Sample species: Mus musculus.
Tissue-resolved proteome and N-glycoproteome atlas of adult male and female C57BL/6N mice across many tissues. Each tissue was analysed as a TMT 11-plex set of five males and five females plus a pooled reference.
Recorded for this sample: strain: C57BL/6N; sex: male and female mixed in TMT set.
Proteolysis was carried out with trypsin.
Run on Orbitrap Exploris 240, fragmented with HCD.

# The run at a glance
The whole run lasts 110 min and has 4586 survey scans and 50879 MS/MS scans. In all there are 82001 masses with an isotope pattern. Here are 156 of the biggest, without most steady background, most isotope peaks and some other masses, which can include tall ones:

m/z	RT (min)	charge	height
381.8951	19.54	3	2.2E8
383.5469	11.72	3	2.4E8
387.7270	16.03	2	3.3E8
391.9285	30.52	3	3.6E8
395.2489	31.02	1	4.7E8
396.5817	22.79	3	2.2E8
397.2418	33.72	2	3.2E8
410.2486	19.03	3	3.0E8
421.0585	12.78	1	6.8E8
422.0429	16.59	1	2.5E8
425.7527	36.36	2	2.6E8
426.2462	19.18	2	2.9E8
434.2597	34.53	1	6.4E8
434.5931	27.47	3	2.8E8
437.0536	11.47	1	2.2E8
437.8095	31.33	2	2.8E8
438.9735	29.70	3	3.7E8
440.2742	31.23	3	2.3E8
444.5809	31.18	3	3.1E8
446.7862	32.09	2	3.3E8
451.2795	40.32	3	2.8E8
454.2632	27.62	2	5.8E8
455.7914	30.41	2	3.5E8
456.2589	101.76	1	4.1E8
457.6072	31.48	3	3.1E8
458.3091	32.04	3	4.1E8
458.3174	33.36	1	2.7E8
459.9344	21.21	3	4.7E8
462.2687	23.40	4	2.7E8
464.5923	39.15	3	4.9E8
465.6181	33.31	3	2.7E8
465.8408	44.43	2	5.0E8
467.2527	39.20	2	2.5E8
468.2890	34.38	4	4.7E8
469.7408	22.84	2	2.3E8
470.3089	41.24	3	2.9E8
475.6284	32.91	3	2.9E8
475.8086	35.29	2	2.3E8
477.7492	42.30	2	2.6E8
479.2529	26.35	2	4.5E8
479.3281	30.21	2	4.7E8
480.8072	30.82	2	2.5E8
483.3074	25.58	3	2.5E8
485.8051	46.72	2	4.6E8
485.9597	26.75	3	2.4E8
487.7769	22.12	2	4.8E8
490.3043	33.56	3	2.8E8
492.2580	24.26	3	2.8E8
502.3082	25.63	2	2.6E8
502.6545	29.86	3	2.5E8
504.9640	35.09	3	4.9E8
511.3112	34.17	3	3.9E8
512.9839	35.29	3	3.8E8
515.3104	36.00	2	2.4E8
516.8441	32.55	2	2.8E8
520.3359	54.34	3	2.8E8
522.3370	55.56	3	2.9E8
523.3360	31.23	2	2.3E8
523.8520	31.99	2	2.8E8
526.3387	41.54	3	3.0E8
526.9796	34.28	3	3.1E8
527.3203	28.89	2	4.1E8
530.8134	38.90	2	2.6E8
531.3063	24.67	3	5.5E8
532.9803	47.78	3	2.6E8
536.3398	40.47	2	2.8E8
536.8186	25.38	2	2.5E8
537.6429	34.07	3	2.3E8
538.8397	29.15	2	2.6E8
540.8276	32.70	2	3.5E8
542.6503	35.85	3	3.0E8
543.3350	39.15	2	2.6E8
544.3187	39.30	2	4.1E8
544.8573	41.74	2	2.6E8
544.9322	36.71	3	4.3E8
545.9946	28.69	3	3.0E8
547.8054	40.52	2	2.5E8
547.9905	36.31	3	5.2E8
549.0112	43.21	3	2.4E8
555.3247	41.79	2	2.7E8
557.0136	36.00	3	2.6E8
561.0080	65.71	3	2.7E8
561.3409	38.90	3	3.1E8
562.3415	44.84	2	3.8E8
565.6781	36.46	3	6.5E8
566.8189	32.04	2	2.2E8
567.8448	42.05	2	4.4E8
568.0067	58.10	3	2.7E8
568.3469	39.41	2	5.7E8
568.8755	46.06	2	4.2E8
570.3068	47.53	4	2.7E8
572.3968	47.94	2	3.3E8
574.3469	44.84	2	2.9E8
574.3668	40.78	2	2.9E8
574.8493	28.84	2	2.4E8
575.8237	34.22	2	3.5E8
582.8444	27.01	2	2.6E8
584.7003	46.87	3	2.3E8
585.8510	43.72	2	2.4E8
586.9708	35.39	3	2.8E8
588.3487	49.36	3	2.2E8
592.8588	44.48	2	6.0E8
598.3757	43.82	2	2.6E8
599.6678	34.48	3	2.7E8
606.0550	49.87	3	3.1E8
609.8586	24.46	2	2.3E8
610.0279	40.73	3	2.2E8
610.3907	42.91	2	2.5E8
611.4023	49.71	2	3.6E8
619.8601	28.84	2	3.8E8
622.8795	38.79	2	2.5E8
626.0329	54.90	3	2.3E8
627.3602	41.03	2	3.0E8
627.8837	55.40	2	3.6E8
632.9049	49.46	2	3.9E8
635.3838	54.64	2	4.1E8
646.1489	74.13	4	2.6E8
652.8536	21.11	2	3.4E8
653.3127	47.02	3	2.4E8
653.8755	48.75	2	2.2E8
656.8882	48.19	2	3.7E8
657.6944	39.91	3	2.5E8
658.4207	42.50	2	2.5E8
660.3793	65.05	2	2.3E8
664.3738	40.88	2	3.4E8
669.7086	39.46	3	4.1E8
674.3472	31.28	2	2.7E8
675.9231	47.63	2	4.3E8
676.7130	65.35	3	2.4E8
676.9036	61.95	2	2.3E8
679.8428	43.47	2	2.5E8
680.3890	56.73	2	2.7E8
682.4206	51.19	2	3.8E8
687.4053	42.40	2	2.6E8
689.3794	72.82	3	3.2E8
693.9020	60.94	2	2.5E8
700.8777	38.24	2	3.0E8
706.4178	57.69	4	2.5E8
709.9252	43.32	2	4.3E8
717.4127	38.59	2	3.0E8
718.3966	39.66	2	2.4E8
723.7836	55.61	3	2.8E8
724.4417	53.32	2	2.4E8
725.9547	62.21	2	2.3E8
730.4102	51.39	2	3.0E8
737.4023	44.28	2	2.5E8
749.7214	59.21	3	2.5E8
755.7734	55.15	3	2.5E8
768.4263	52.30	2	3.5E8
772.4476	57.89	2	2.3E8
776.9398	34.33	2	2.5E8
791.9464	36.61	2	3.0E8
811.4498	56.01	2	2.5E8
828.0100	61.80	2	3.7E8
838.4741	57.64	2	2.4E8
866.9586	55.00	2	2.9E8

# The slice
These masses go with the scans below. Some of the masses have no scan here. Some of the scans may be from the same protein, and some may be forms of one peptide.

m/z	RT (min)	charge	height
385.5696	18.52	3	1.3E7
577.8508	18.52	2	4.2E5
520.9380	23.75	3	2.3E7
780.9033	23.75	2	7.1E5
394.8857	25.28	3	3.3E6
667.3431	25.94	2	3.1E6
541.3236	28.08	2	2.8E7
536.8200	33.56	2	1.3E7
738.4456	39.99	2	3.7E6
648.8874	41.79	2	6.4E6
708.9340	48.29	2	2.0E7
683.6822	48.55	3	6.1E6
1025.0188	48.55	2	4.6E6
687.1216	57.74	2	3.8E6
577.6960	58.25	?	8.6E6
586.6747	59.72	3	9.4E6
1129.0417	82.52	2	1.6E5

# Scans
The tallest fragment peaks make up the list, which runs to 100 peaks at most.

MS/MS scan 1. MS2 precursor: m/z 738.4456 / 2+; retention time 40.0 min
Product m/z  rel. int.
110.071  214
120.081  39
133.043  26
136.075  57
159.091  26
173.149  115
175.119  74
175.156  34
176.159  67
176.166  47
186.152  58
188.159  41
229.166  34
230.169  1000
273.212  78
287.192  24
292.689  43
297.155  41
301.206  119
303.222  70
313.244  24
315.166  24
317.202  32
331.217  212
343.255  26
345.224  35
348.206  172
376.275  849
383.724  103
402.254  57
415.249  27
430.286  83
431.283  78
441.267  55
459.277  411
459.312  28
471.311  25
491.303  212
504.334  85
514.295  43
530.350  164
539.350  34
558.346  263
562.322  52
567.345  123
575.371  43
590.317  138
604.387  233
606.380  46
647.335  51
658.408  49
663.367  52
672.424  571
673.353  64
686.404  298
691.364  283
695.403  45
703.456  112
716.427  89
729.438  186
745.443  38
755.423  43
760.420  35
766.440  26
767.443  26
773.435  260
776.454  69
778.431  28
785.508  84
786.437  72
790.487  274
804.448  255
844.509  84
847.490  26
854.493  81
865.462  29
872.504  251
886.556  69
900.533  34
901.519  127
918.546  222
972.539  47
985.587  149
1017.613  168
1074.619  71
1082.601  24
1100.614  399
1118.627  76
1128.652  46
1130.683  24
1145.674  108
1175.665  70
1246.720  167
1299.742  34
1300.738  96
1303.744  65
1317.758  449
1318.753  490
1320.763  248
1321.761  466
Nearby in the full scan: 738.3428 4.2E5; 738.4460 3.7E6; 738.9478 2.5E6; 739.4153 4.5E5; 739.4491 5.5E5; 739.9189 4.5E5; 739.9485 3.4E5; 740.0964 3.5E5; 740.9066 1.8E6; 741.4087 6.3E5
Fragment matches:
  230.169 tag ion
  376.275 y1
  459.277 b2
  1100.614 b8
  686.404 b4
  790.487 y5
  558.346 b3
  773.435 b5
  872.504 b6
  604.387 y3
  918.546 y6
  491.303 y2
  331.217 b1
  729.438 prec-H2O^2
  1017.613 y7
  530.350 a3
  985.587 b7
  901.519 y6-NH3
  703.456 y4
  1145.674 y8
  844.509 a6
  854.493 b6-H2O
  431.283 a2
  303.222 a1
  441.267 b2-H2O
  658.408 a4
  1128.652 y8-NH3
  755.423 b5-H2O
  297.155 internal VQS-H2O
  745.443 a5
  900.533 y6-H2O
  315.166 internal VQS
  1082.601 b8-H2O
Top candidate: [TMT6plex]-TQVQSVIDK[TMT6plex]
Assignment confidence: 99%
Other contenders: none

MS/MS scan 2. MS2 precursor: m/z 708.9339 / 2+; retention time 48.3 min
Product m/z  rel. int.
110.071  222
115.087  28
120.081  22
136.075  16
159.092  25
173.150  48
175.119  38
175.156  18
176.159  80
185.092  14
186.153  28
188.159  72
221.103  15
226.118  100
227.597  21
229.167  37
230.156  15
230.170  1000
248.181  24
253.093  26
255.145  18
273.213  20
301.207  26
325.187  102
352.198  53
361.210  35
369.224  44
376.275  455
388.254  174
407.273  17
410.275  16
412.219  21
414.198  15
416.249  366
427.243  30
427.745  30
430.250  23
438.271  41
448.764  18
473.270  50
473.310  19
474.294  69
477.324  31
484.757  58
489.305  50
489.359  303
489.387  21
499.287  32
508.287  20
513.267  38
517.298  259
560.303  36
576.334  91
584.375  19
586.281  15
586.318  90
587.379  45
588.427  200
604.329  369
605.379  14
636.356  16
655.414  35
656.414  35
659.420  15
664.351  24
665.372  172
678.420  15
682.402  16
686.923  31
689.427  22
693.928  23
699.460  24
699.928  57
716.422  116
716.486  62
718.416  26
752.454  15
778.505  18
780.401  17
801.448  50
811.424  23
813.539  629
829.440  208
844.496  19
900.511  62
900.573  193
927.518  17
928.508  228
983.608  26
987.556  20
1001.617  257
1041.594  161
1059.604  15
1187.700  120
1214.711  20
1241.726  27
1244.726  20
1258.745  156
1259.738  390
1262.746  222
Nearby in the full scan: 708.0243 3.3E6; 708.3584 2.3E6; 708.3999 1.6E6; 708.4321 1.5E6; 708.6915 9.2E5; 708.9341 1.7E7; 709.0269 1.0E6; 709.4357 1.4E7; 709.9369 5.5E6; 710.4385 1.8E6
Fragment matches:
  230.170 tag ion
  813.539 y5
  376.275 y1
  604.329 b3
  416.249 b1
  489.359 y2
  517.298 b2
  1001.617 y7
  928.508 b6
  829.440 b5
  588.427 y3
  900.573 y6
  388.254 a1
  1041.594 b7
  325.187 internal PQV
  226.118 internal PQ
  576.334 a3
  586.318 b3-H2O
  716.486 y4
  900.511 a6
  699.928 prec-H2O^2
  489.305 a2
  801.448 a5
  438.271 internal PQVI
  499.287 b2-H2O
  983.608 y7-H2O
  159.092 W immonium
  699.460 y4-NH3
  811.424 b5-H2O
  412.219 internal SPQV
  407.273 y5^2
  414.198 internal TSPQ
  185.092 internal SP
Top candidate: [TMT6plex]-WTSPQVIK[TMT6plex]
Assignment confidence: 99%
Other contenders: none
Likely also present: [TMT6plex]-MLIEHDSTWDPAQPPR (3+, m/z 708.02): y1 175.119, y3 369.224, b2 474.294, b3 587.379, y6 665.372, b4 716.422, y7 780.401

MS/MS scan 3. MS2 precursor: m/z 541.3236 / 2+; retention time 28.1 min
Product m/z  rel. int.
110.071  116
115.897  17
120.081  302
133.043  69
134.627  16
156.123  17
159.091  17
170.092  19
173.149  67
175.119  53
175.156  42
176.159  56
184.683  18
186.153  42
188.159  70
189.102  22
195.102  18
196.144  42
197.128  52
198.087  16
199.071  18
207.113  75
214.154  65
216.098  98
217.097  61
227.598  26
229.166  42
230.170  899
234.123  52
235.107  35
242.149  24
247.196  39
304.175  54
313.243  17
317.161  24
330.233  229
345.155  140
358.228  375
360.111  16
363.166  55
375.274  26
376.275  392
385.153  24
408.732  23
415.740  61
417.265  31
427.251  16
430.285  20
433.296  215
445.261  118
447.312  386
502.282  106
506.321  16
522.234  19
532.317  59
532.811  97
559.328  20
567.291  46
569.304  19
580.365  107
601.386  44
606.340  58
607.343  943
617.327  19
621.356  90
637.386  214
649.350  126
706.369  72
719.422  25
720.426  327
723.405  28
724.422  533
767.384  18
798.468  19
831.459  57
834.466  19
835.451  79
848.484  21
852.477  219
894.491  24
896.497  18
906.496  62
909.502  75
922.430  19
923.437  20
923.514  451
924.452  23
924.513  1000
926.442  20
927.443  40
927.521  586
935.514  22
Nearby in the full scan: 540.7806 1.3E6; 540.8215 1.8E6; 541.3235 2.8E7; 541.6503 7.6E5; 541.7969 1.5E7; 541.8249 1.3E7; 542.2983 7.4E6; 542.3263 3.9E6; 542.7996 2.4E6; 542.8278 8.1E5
Fragment matches:
  230.170 tag ion
  376.275 y1
  120.081 F immonium
  433.296 y2
  637.386 y4
  649.350 b5
  445.261 b3
  580.365 y3
  502.282 b4
  532.811 prec-NH3^2
  621.356 a5
  706.369 b6
  532.317 prec-H2O^2
  417.265 a3
  427.251 b3-H2O
Top candidate: [TMT6plex]-ASGGFGK[TMT6plex]
Assignment confidence: 80%
Other contenders: [TMT6plex]-AGSGFGK[TMT6plex], probability 10%

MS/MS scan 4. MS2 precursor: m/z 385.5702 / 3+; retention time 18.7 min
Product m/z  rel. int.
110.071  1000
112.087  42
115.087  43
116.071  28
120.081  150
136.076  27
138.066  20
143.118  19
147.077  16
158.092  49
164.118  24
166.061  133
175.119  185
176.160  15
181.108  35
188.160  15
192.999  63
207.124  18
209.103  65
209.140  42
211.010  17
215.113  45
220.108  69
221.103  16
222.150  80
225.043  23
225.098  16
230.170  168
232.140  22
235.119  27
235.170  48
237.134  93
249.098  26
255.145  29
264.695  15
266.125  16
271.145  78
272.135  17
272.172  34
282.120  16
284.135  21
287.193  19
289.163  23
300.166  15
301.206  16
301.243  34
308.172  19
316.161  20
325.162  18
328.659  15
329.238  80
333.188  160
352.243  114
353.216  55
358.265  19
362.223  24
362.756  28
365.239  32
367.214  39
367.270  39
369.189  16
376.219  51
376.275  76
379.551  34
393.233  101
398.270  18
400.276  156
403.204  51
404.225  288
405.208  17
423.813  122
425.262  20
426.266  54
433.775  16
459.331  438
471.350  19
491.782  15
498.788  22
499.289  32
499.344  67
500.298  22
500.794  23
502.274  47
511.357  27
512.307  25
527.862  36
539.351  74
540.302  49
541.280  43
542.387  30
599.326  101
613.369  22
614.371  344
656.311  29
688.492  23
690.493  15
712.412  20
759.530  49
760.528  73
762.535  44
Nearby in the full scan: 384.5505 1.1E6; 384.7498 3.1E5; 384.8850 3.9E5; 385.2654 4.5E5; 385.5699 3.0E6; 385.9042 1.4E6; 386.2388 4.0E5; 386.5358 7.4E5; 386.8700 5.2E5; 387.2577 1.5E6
Fragment matches:
  175.119 y1
  230.170 tag ion
  599.326 y5
  222.150 b2^2
  539.351 b3-NH3
  426.266 b2-NH3
  403.204 y3
  158.092 y1-NH3
  502.274 y4
  112.087 R-NH3 immonium
  289.163 y2
  425.262 b6-NH3^2
  712.412 y6
  287.193 b1
  272.135 y2-NH3
  433.775 b6^2
  300.166 y5^2
Top candidate: [TMT6plex]-GRIPVNNR
Assignment confidence: 90%
Other contenders: none

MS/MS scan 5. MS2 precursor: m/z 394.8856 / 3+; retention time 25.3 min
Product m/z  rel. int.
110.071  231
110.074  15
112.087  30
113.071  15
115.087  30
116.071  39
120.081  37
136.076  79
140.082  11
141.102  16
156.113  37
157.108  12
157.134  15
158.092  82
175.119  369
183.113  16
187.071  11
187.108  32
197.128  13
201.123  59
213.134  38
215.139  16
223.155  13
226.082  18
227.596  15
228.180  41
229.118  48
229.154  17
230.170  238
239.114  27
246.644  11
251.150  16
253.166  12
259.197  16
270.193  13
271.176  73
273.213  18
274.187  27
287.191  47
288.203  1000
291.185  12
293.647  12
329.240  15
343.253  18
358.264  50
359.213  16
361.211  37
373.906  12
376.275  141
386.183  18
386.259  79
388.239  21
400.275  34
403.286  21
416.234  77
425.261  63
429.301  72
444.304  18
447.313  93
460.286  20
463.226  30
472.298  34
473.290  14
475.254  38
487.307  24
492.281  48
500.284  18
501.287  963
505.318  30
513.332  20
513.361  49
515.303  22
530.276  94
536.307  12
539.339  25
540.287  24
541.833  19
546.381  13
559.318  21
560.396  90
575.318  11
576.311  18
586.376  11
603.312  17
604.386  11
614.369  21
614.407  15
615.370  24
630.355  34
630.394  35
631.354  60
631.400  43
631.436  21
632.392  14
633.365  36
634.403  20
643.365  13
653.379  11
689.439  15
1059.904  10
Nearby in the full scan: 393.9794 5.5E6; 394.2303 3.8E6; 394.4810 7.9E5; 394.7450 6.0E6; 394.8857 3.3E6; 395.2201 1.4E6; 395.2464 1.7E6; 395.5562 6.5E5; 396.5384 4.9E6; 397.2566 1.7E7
Fragment matches:
  288.203 y2
  175.119 y1
  230.170 tag ion
  110.071 H immonium
  530.276 b3
  158.092 y1-NH3
  416.234 b2
  271.176 y2-NH3
  425.261 y3
  287.191 b1
  213.134 y3^2
  112.087 R-NH3 immonium
  540.287 y4
  615.370 a4
  388.239 a2
  259.197 a1
  270.193 y2-H2O
  643.365 b4
  157.108 y1-H2O
Top candidate: [TMT6plex]-GENLDHLR
Assignment confidence: 99%
Other contenders: none

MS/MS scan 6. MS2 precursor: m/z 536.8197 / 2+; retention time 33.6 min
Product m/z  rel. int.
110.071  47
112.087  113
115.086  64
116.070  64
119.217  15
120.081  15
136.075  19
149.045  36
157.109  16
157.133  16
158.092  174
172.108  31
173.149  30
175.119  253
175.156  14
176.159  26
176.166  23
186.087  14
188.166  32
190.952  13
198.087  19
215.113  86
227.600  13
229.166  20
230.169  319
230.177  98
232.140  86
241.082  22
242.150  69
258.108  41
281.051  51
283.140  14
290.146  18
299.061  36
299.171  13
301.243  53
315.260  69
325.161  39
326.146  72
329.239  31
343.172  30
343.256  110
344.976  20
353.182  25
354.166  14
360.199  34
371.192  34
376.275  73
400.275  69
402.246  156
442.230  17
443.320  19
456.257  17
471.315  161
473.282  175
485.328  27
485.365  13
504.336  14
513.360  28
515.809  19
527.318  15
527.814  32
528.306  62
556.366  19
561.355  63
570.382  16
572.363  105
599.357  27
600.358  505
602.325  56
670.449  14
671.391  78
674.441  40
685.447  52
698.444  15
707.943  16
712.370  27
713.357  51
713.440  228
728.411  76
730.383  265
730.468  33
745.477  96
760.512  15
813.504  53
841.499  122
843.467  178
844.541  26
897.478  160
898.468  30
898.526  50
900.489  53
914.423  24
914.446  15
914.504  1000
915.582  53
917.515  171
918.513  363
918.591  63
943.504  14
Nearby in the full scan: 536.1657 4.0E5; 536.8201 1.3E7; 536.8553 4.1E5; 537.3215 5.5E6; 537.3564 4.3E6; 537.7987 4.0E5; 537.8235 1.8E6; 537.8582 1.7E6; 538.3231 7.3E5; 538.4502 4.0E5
Fragment matches:
  600.358 b3
  230.169 tag ion
  730.383 y6
  175.119 y1
  713.440 b4
  473.282 y4
  158.092 y1-NH3
  471.315 b2
  841.499 b5
  112.087 R-NH3 immonium
  343.256 b1
  572.363 a3
  215.113 y2-NH3
  232.140 y2
  315.260 a1
  528.306 prec-NH3^2
  602.325 y5
  813.504 a5
  685.447 a4
  713.357 y6-NH3
  898.526 b6
  371.192 internal QEL
  360.199 y3
  527.814 prec-H2O^2
  343.172 y3-NH3
  712.370 y6-H2O
  353.182 internal QEL-H2O
  443.320 a2
  456.257 y4-NH3
  157.109 y1-H2O
  299.171 internal LQG
Top candidate: [TMT6plex]-LQELQGR
Assignment confidence: 99%
Other contenders: none

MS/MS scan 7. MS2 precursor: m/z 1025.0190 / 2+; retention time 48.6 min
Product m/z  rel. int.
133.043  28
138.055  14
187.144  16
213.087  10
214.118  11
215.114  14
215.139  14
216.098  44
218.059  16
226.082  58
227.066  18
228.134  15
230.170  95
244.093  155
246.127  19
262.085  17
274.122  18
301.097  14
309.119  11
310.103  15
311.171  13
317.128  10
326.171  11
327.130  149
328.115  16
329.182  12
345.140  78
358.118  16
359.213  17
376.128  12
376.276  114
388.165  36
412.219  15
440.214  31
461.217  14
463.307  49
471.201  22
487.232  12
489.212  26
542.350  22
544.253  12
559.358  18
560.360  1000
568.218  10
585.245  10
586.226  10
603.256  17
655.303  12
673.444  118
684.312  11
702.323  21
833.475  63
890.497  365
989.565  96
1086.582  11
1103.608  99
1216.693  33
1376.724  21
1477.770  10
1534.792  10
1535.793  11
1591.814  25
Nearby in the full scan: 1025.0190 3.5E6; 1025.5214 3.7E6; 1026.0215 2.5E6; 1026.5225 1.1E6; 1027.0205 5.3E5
Fragment matches:
  560.360 y3
  890.497 y6
  244.093 b2
  327.130 b3-H2O
  673.444 y4
  376.276 y1
  1103.608 y8
  989.565 y7
  230.170 tag ion
  345.140 b3
  833.475 y5
  226.082 b2-H2O
  463.307 y2
  216.098 a2
  388.165 internal C[Carbamidomethyl]LN
  1216.693 y9
  440.214 b4-H2O
  133.043 C(cam) immonium
  489.212 internal TC[Carbamidomethyl]LN
  1591.814 y13
  542.350 y3-H2O
  1376.724 y10
  246.127 internal C[Carbamidomethyl]L-CO
  274.122 internal C[Carbamidomethyl]L
  227.066 b2-NH3
  262.085 internal TC[Carbamidomethyl]
  187.144 internal TL-CO
  218.059 internal GC[Carbamidomethyl]
  328.115 b3-NH3
  228.134 internal LN
  215.139 internal TL
  376.128 internal GGTC[Carbamidomethyl]
  655.303 b7-H2O
  487.232 internal C[Carbamidomethyl]LNV
  329.182 internal TLGG
  1535.793 y12 M+1
  1086.582 y8-NH3
  214.118 internal NV
  1477.770 y11
  317.128 internal VGC[Carbamidomethyl]
  1534.792 y12
Top candidate: NETLGGTC[Carbamidomethyl]LNVGC[Carbamidomethyl]IPSK[TMT6plex]
Assignment confidence: 99%
Other contenders: none

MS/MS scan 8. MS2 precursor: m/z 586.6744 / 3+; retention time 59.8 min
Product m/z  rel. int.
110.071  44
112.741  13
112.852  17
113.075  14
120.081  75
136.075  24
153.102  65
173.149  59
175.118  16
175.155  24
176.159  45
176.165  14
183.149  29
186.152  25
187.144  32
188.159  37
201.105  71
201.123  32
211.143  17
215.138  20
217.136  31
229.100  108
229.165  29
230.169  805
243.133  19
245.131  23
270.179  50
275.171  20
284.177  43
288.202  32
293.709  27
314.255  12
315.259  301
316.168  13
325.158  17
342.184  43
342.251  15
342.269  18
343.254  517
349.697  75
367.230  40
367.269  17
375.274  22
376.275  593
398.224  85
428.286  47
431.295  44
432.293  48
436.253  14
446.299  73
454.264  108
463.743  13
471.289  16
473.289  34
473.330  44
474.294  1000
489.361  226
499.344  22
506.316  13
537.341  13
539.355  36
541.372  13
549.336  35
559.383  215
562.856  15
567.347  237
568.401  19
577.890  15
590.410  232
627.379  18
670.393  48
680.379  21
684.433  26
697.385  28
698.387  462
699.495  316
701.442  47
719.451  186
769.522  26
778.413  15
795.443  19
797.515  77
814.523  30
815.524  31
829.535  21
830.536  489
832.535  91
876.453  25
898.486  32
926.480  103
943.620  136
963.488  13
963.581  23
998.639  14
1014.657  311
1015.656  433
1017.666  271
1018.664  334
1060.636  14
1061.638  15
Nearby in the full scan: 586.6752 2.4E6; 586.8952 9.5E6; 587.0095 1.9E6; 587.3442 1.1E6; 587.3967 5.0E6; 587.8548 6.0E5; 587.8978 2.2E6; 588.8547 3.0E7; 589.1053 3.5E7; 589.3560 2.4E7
Fragment matches:
  230.169 tag ion
  376.275 y1
  698.387 b4
  567.347 b3
  590.410 y3
  489.361 y2
  719.451 y4
  454.264 b2
  926.480 b6
  832.535 y5
  398.224 b5^2
  349.697 b4^2
  670.393 a4
  701.442 y4-H2O
  110.071 H immonium
  284.177 b3^2
  342.184 internal LMP
  367.230 b1
  539.355 a3
  549.336 b3-H2O
  473.289 y6-H2O^2
  898.486 a6
  814.523 y5-H2O
  963.581 y6
  680.379 b4-H2O
  275.171 b3-H2O^2
  795.443 b5
  1061.638 y7 M+1
  1060.636 y7
  436.253 b2-H2O
  463.743 b6^2
Top candidate: [TMT6plex]-HSLMPMLETLK[TMT6plex]
Assignment confidence: 99%
Other contenders: none

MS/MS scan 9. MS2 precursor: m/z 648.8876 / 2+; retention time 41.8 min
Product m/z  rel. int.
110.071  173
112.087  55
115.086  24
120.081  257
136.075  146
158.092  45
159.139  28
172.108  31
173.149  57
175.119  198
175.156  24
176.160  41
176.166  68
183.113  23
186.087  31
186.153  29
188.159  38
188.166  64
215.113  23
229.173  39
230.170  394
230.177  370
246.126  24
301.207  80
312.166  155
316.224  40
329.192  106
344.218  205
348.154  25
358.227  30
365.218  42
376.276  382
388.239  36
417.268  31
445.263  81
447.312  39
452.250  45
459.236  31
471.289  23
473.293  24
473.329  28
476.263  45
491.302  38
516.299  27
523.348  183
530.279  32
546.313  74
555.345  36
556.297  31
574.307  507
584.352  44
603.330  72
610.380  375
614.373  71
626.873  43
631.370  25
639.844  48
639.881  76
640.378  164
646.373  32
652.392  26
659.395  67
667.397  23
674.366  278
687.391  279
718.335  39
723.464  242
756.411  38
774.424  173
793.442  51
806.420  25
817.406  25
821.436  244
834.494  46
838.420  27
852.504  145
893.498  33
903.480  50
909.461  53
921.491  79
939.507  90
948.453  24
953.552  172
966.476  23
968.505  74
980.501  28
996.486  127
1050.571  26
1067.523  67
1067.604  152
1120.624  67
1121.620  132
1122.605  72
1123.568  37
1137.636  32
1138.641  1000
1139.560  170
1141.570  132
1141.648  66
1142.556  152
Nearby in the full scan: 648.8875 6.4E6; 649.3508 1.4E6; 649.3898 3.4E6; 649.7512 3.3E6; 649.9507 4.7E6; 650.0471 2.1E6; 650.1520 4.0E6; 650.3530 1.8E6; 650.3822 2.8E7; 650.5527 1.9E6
Fragment matches:
  574.307 b3
  230.170 tag ion
  376.276 y1
  610.380 y3
  687.391 b4
  120.081 F immonium
  723.464 y4
  344.218 b1
  523.348 y2
  774.424 b5
  953.552 y6
  640.378 prec-NH3^2
  852.504 y5
  445.263 b2
  921.491 b6
  639.881 prec-H2O^2
  546.313 a3
  659.395 a4
  903.480 b6-H2O
  834.494 y5-H2O
  316.224 a1
  756.411 b5-H2O
  893.498 a6
  417.268 a2
  556.297 b3-H2O
Top candidate: [TMT6plex]-NTEISFK[TMT6plex]
Assignment confidence: 80%
Other contenders: none

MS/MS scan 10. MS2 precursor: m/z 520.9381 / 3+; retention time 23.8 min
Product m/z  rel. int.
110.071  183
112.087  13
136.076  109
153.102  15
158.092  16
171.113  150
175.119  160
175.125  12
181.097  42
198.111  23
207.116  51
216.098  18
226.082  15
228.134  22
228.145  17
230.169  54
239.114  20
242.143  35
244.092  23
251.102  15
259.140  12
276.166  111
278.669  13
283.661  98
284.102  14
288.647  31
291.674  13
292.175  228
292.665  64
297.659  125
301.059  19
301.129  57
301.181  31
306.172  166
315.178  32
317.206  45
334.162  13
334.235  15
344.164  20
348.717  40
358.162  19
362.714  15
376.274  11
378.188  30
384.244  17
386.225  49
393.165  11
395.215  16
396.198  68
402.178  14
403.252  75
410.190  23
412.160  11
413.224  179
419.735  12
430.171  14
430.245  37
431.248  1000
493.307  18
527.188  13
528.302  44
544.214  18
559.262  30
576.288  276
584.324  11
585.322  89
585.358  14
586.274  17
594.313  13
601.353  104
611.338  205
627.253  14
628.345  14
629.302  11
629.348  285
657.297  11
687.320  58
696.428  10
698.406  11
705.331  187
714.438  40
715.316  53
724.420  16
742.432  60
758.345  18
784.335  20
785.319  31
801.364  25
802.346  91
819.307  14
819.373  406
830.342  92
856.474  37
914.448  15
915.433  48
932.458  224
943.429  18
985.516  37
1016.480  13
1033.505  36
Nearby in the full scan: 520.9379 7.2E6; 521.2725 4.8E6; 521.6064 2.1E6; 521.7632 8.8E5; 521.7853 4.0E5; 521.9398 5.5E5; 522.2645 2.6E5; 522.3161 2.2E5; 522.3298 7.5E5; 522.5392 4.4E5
Fragment matches:
  431.248 b2
  819.373 y6
  629.348 b4
  576.288 y4
  932.458 y7
  611.338 b4-H2O
  705.331 y5
  110.071 H immonium
  413.224 y3
  175.119 y1
  276.166 y2
  136.076 Y immonium
  601.353 a4
  802.346 y6-NH3
  403.252 a2
  396.198 y3-NH3
  742.432 b5
  687.320 y5-H2O
  301.129 internal YH
  230.169 tag ion
  207.116 y3^2
  915.433 y7-NH3
  317.206 b1
  528.302 b3
  714.438 a5
  985.516 b7
  856.474 b6
  1033.505 y8
  288.647 y4^2
  559.262 y4-NH3
  801.364 y6-H2O
  244.092 internal NE
  198.111 y3-H2O^2
  410.190 y6^2
  228.134 internal LN
  344.164 y5-H2O^2
  239.114 internal HT
  216.098 internal NE-CO
  544.214 internal NEYH
  724.420 b5-H2O
  158.092 y1-NH3
  395.215 y3-H2O
  226.082 internal NE-H2O
  914.448 y7-H2O
  430.171 internal EYH
  402.178 internal YHT
  1016.480 y8-NH3
  112.087 R-NH3 immonium
  259.140 y2-NH3
  412.160 internal EYH-H2O
Top candidate: [TMT6plex]-SNPTLNEYHTR
Assignment confidence: 99%
Other contenders: none

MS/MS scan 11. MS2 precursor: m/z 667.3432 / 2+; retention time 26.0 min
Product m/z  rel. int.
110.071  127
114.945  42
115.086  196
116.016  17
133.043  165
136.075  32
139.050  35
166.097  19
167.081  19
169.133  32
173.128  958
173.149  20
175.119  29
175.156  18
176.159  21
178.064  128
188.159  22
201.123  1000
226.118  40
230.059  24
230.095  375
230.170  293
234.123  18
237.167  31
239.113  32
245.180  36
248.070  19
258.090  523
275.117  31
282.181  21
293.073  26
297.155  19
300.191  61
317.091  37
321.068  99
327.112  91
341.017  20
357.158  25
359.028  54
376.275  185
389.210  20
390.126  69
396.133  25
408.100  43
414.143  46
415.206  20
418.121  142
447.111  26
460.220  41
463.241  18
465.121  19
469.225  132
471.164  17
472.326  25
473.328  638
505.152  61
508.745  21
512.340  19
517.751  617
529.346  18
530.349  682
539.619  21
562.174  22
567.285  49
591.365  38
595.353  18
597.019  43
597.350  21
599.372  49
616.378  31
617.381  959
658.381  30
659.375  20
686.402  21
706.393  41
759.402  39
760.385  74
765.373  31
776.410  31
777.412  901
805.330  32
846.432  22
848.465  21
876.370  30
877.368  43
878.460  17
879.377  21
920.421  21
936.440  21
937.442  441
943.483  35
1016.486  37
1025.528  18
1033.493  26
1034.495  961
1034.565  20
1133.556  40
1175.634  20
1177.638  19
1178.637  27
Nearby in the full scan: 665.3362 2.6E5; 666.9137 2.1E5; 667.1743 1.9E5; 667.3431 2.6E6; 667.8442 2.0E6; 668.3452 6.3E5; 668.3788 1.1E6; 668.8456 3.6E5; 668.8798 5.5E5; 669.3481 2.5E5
Fragment matches: -
Top candidate: none found

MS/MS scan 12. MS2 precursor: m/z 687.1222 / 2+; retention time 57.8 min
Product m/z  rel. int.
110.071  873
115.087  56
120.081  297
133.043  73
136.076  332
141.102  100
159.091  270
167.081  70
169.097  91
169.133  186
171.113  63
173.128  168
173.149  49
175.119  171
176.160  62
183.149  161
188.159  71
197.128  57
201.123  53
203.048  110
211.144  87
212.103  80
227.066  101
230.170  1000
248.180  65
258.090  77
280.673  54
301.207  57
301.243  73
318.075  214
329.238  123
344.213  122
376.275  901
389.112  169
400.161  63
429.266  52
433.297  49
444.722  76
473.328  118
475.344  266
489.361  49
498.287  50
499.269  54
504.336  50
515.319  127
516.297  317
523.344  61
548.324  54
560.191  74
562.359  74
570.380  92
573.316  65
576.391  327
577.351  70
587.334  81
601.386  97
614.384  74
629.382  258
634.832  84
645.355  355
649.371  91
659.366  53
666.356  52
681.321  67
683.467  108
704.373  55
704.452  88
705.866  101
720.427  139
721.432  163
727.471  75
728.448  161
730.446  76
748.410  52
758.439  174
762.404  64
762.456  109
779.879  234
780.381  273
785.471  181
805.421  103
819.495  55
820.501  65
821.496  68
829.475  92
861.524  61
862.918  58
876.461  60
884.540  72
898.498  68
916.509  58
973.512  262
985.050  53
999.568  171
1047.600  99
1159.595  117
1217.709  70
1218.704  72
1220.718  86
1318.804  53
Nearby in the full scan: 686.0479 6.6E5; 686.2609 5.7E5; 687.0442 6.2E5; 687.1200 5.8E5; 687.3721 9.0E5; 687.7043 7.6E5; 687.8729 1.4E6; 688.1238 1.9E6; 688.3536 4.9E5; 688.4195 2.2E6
Fragment matches: -
Top candidate: not identified

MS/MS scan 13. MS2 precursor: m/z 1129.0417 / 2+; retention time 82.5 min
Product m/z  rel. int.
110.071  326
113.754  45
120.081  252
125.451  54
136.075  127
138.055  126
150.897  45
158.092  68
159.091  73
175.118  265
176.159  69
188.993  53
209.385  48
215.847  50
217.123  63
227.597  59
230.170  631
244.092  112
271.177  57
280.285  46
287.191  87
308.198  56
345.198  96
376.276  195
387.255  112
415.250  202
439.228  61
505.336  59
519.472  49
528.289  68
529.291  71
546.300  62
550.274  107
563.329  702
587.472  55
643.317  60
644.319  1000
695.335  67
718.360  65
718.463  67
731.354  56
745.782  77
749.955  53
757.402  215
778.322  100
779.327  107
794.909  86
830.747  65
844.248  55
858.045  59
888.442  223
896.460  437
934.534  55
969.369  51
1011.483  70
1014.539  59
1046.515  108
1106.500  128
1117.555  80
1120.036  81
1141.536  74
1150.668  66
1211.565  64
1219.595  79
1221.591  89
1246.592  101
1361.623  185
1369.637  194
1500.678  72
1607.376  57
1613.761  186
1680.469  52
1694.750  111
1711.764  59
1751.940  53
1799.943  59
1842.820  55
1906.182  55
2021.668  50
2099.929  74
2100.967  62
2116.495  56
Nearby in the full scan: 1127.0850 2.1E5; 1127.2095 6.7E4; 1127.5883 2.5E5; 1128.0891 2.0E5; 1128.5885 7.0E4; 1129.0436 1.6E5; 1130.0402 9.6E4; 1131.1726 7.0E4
Fragment matches:
  644.319 b4
  563.329 y4
  230.170 tag ion
  896.460 y7
  175.118 y1
  120.081 F immonium
  888.442 b6
  757.402 b5
  415.250 b2
  1369.637 y12
  1613.761 y14
  1361.623 b11
  244.092 internal DQ
  387.255 a2
  1694.750 b14
  1046.515 b8
  1246.592 b10
  287.191 b1
  1120.036 prec-H2O^2
  1117.555 b9
  1500.678 y13
  529.291 b3
  1011.483 y8
  158.092 y1-NH3
  1211.565 y10
  546.300 y4-NH3
  1711.764 y15-NH3
  271.177 y2-NH3
  1842.820 y16
Top candidate: [TMT6plex]-GQNDLMGTAEDFADQFLR
Assignment confidence: 99%
Other contenders: none

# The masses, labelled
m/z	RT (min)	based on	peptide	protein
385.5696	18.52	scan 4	[TMT6plex]-GRIPVNNR	Dld
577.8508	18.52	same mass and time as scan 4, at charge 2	[TMT6plex]-GRIPVNNR	Dld
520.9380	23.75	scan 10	[TMT6plex]-SNPTLNEYHTR	Apoa1
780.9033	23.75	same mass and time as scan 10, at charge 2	[TMT6plex]-SNPTLNEYHTR	Apoa1
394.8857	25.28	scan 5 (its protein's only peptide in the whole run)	[TMT6plex]-GENLDHLR	Vamp8 (rests on one peptide)
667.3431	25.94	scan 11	unlabelled	-
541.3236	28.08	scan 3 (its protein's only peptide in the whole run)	[TMT6plex]-ASGGFGK[TMT6plex] (uncertain)	Shoc2, if the peptide is right (rests on one peptide)
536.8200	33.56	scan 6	[TMT6plex]-LQELQGR	Apoa1 (or a close relative)
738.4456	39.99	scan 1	[TMT6plex]-TQVQSVIDK[TMT6plex]	Apoa1
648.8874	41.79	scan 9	[TMT6plex]-NTEISFK[TMT6plex] (uncertain)	Fabp4 (or a close relative), if the peptide is right
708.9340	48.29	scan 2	[TMT6plex]-WTSPQVIK[TMT6plex]	Aldh4a1
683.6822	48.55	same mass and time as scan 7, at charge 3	NETLGGTC[Carbamidomethyl]LNVGC[Carbamidomethyl]IPSK[TMT6plex]	Dld
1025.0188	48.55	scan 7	NETLGGTC[Carbamidomethyl]LNVGC[Carbamidomethyl]IPSK[TMT6plex]	Dld
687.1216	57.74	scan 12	unlabelled	-
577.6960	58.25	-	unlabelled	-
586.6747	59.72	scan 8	[TMT6plex]-HSLMPMLETLK[TMT6plex]	Apoa1
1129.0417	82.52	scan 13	[TMT6plex]-GQNDLMGTAEDFADQFLR	Surf4

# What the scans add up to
- Scans 1, 6, 8 and 10: 4 peptides of Apolipoprotein A-I (Apoa1, Q00623). These scans cover residues 157-163, 206-216 and 237-256 of its 264 residues. 1 of the peptides could also come from a close relative.
- Scans 4 and 7: 2 peptides of Dihydrolipoyl dehydrogenase, mitochondrial (Dld, O08749). These scans cover residues 73-89 and 335-342 of its 509 residues.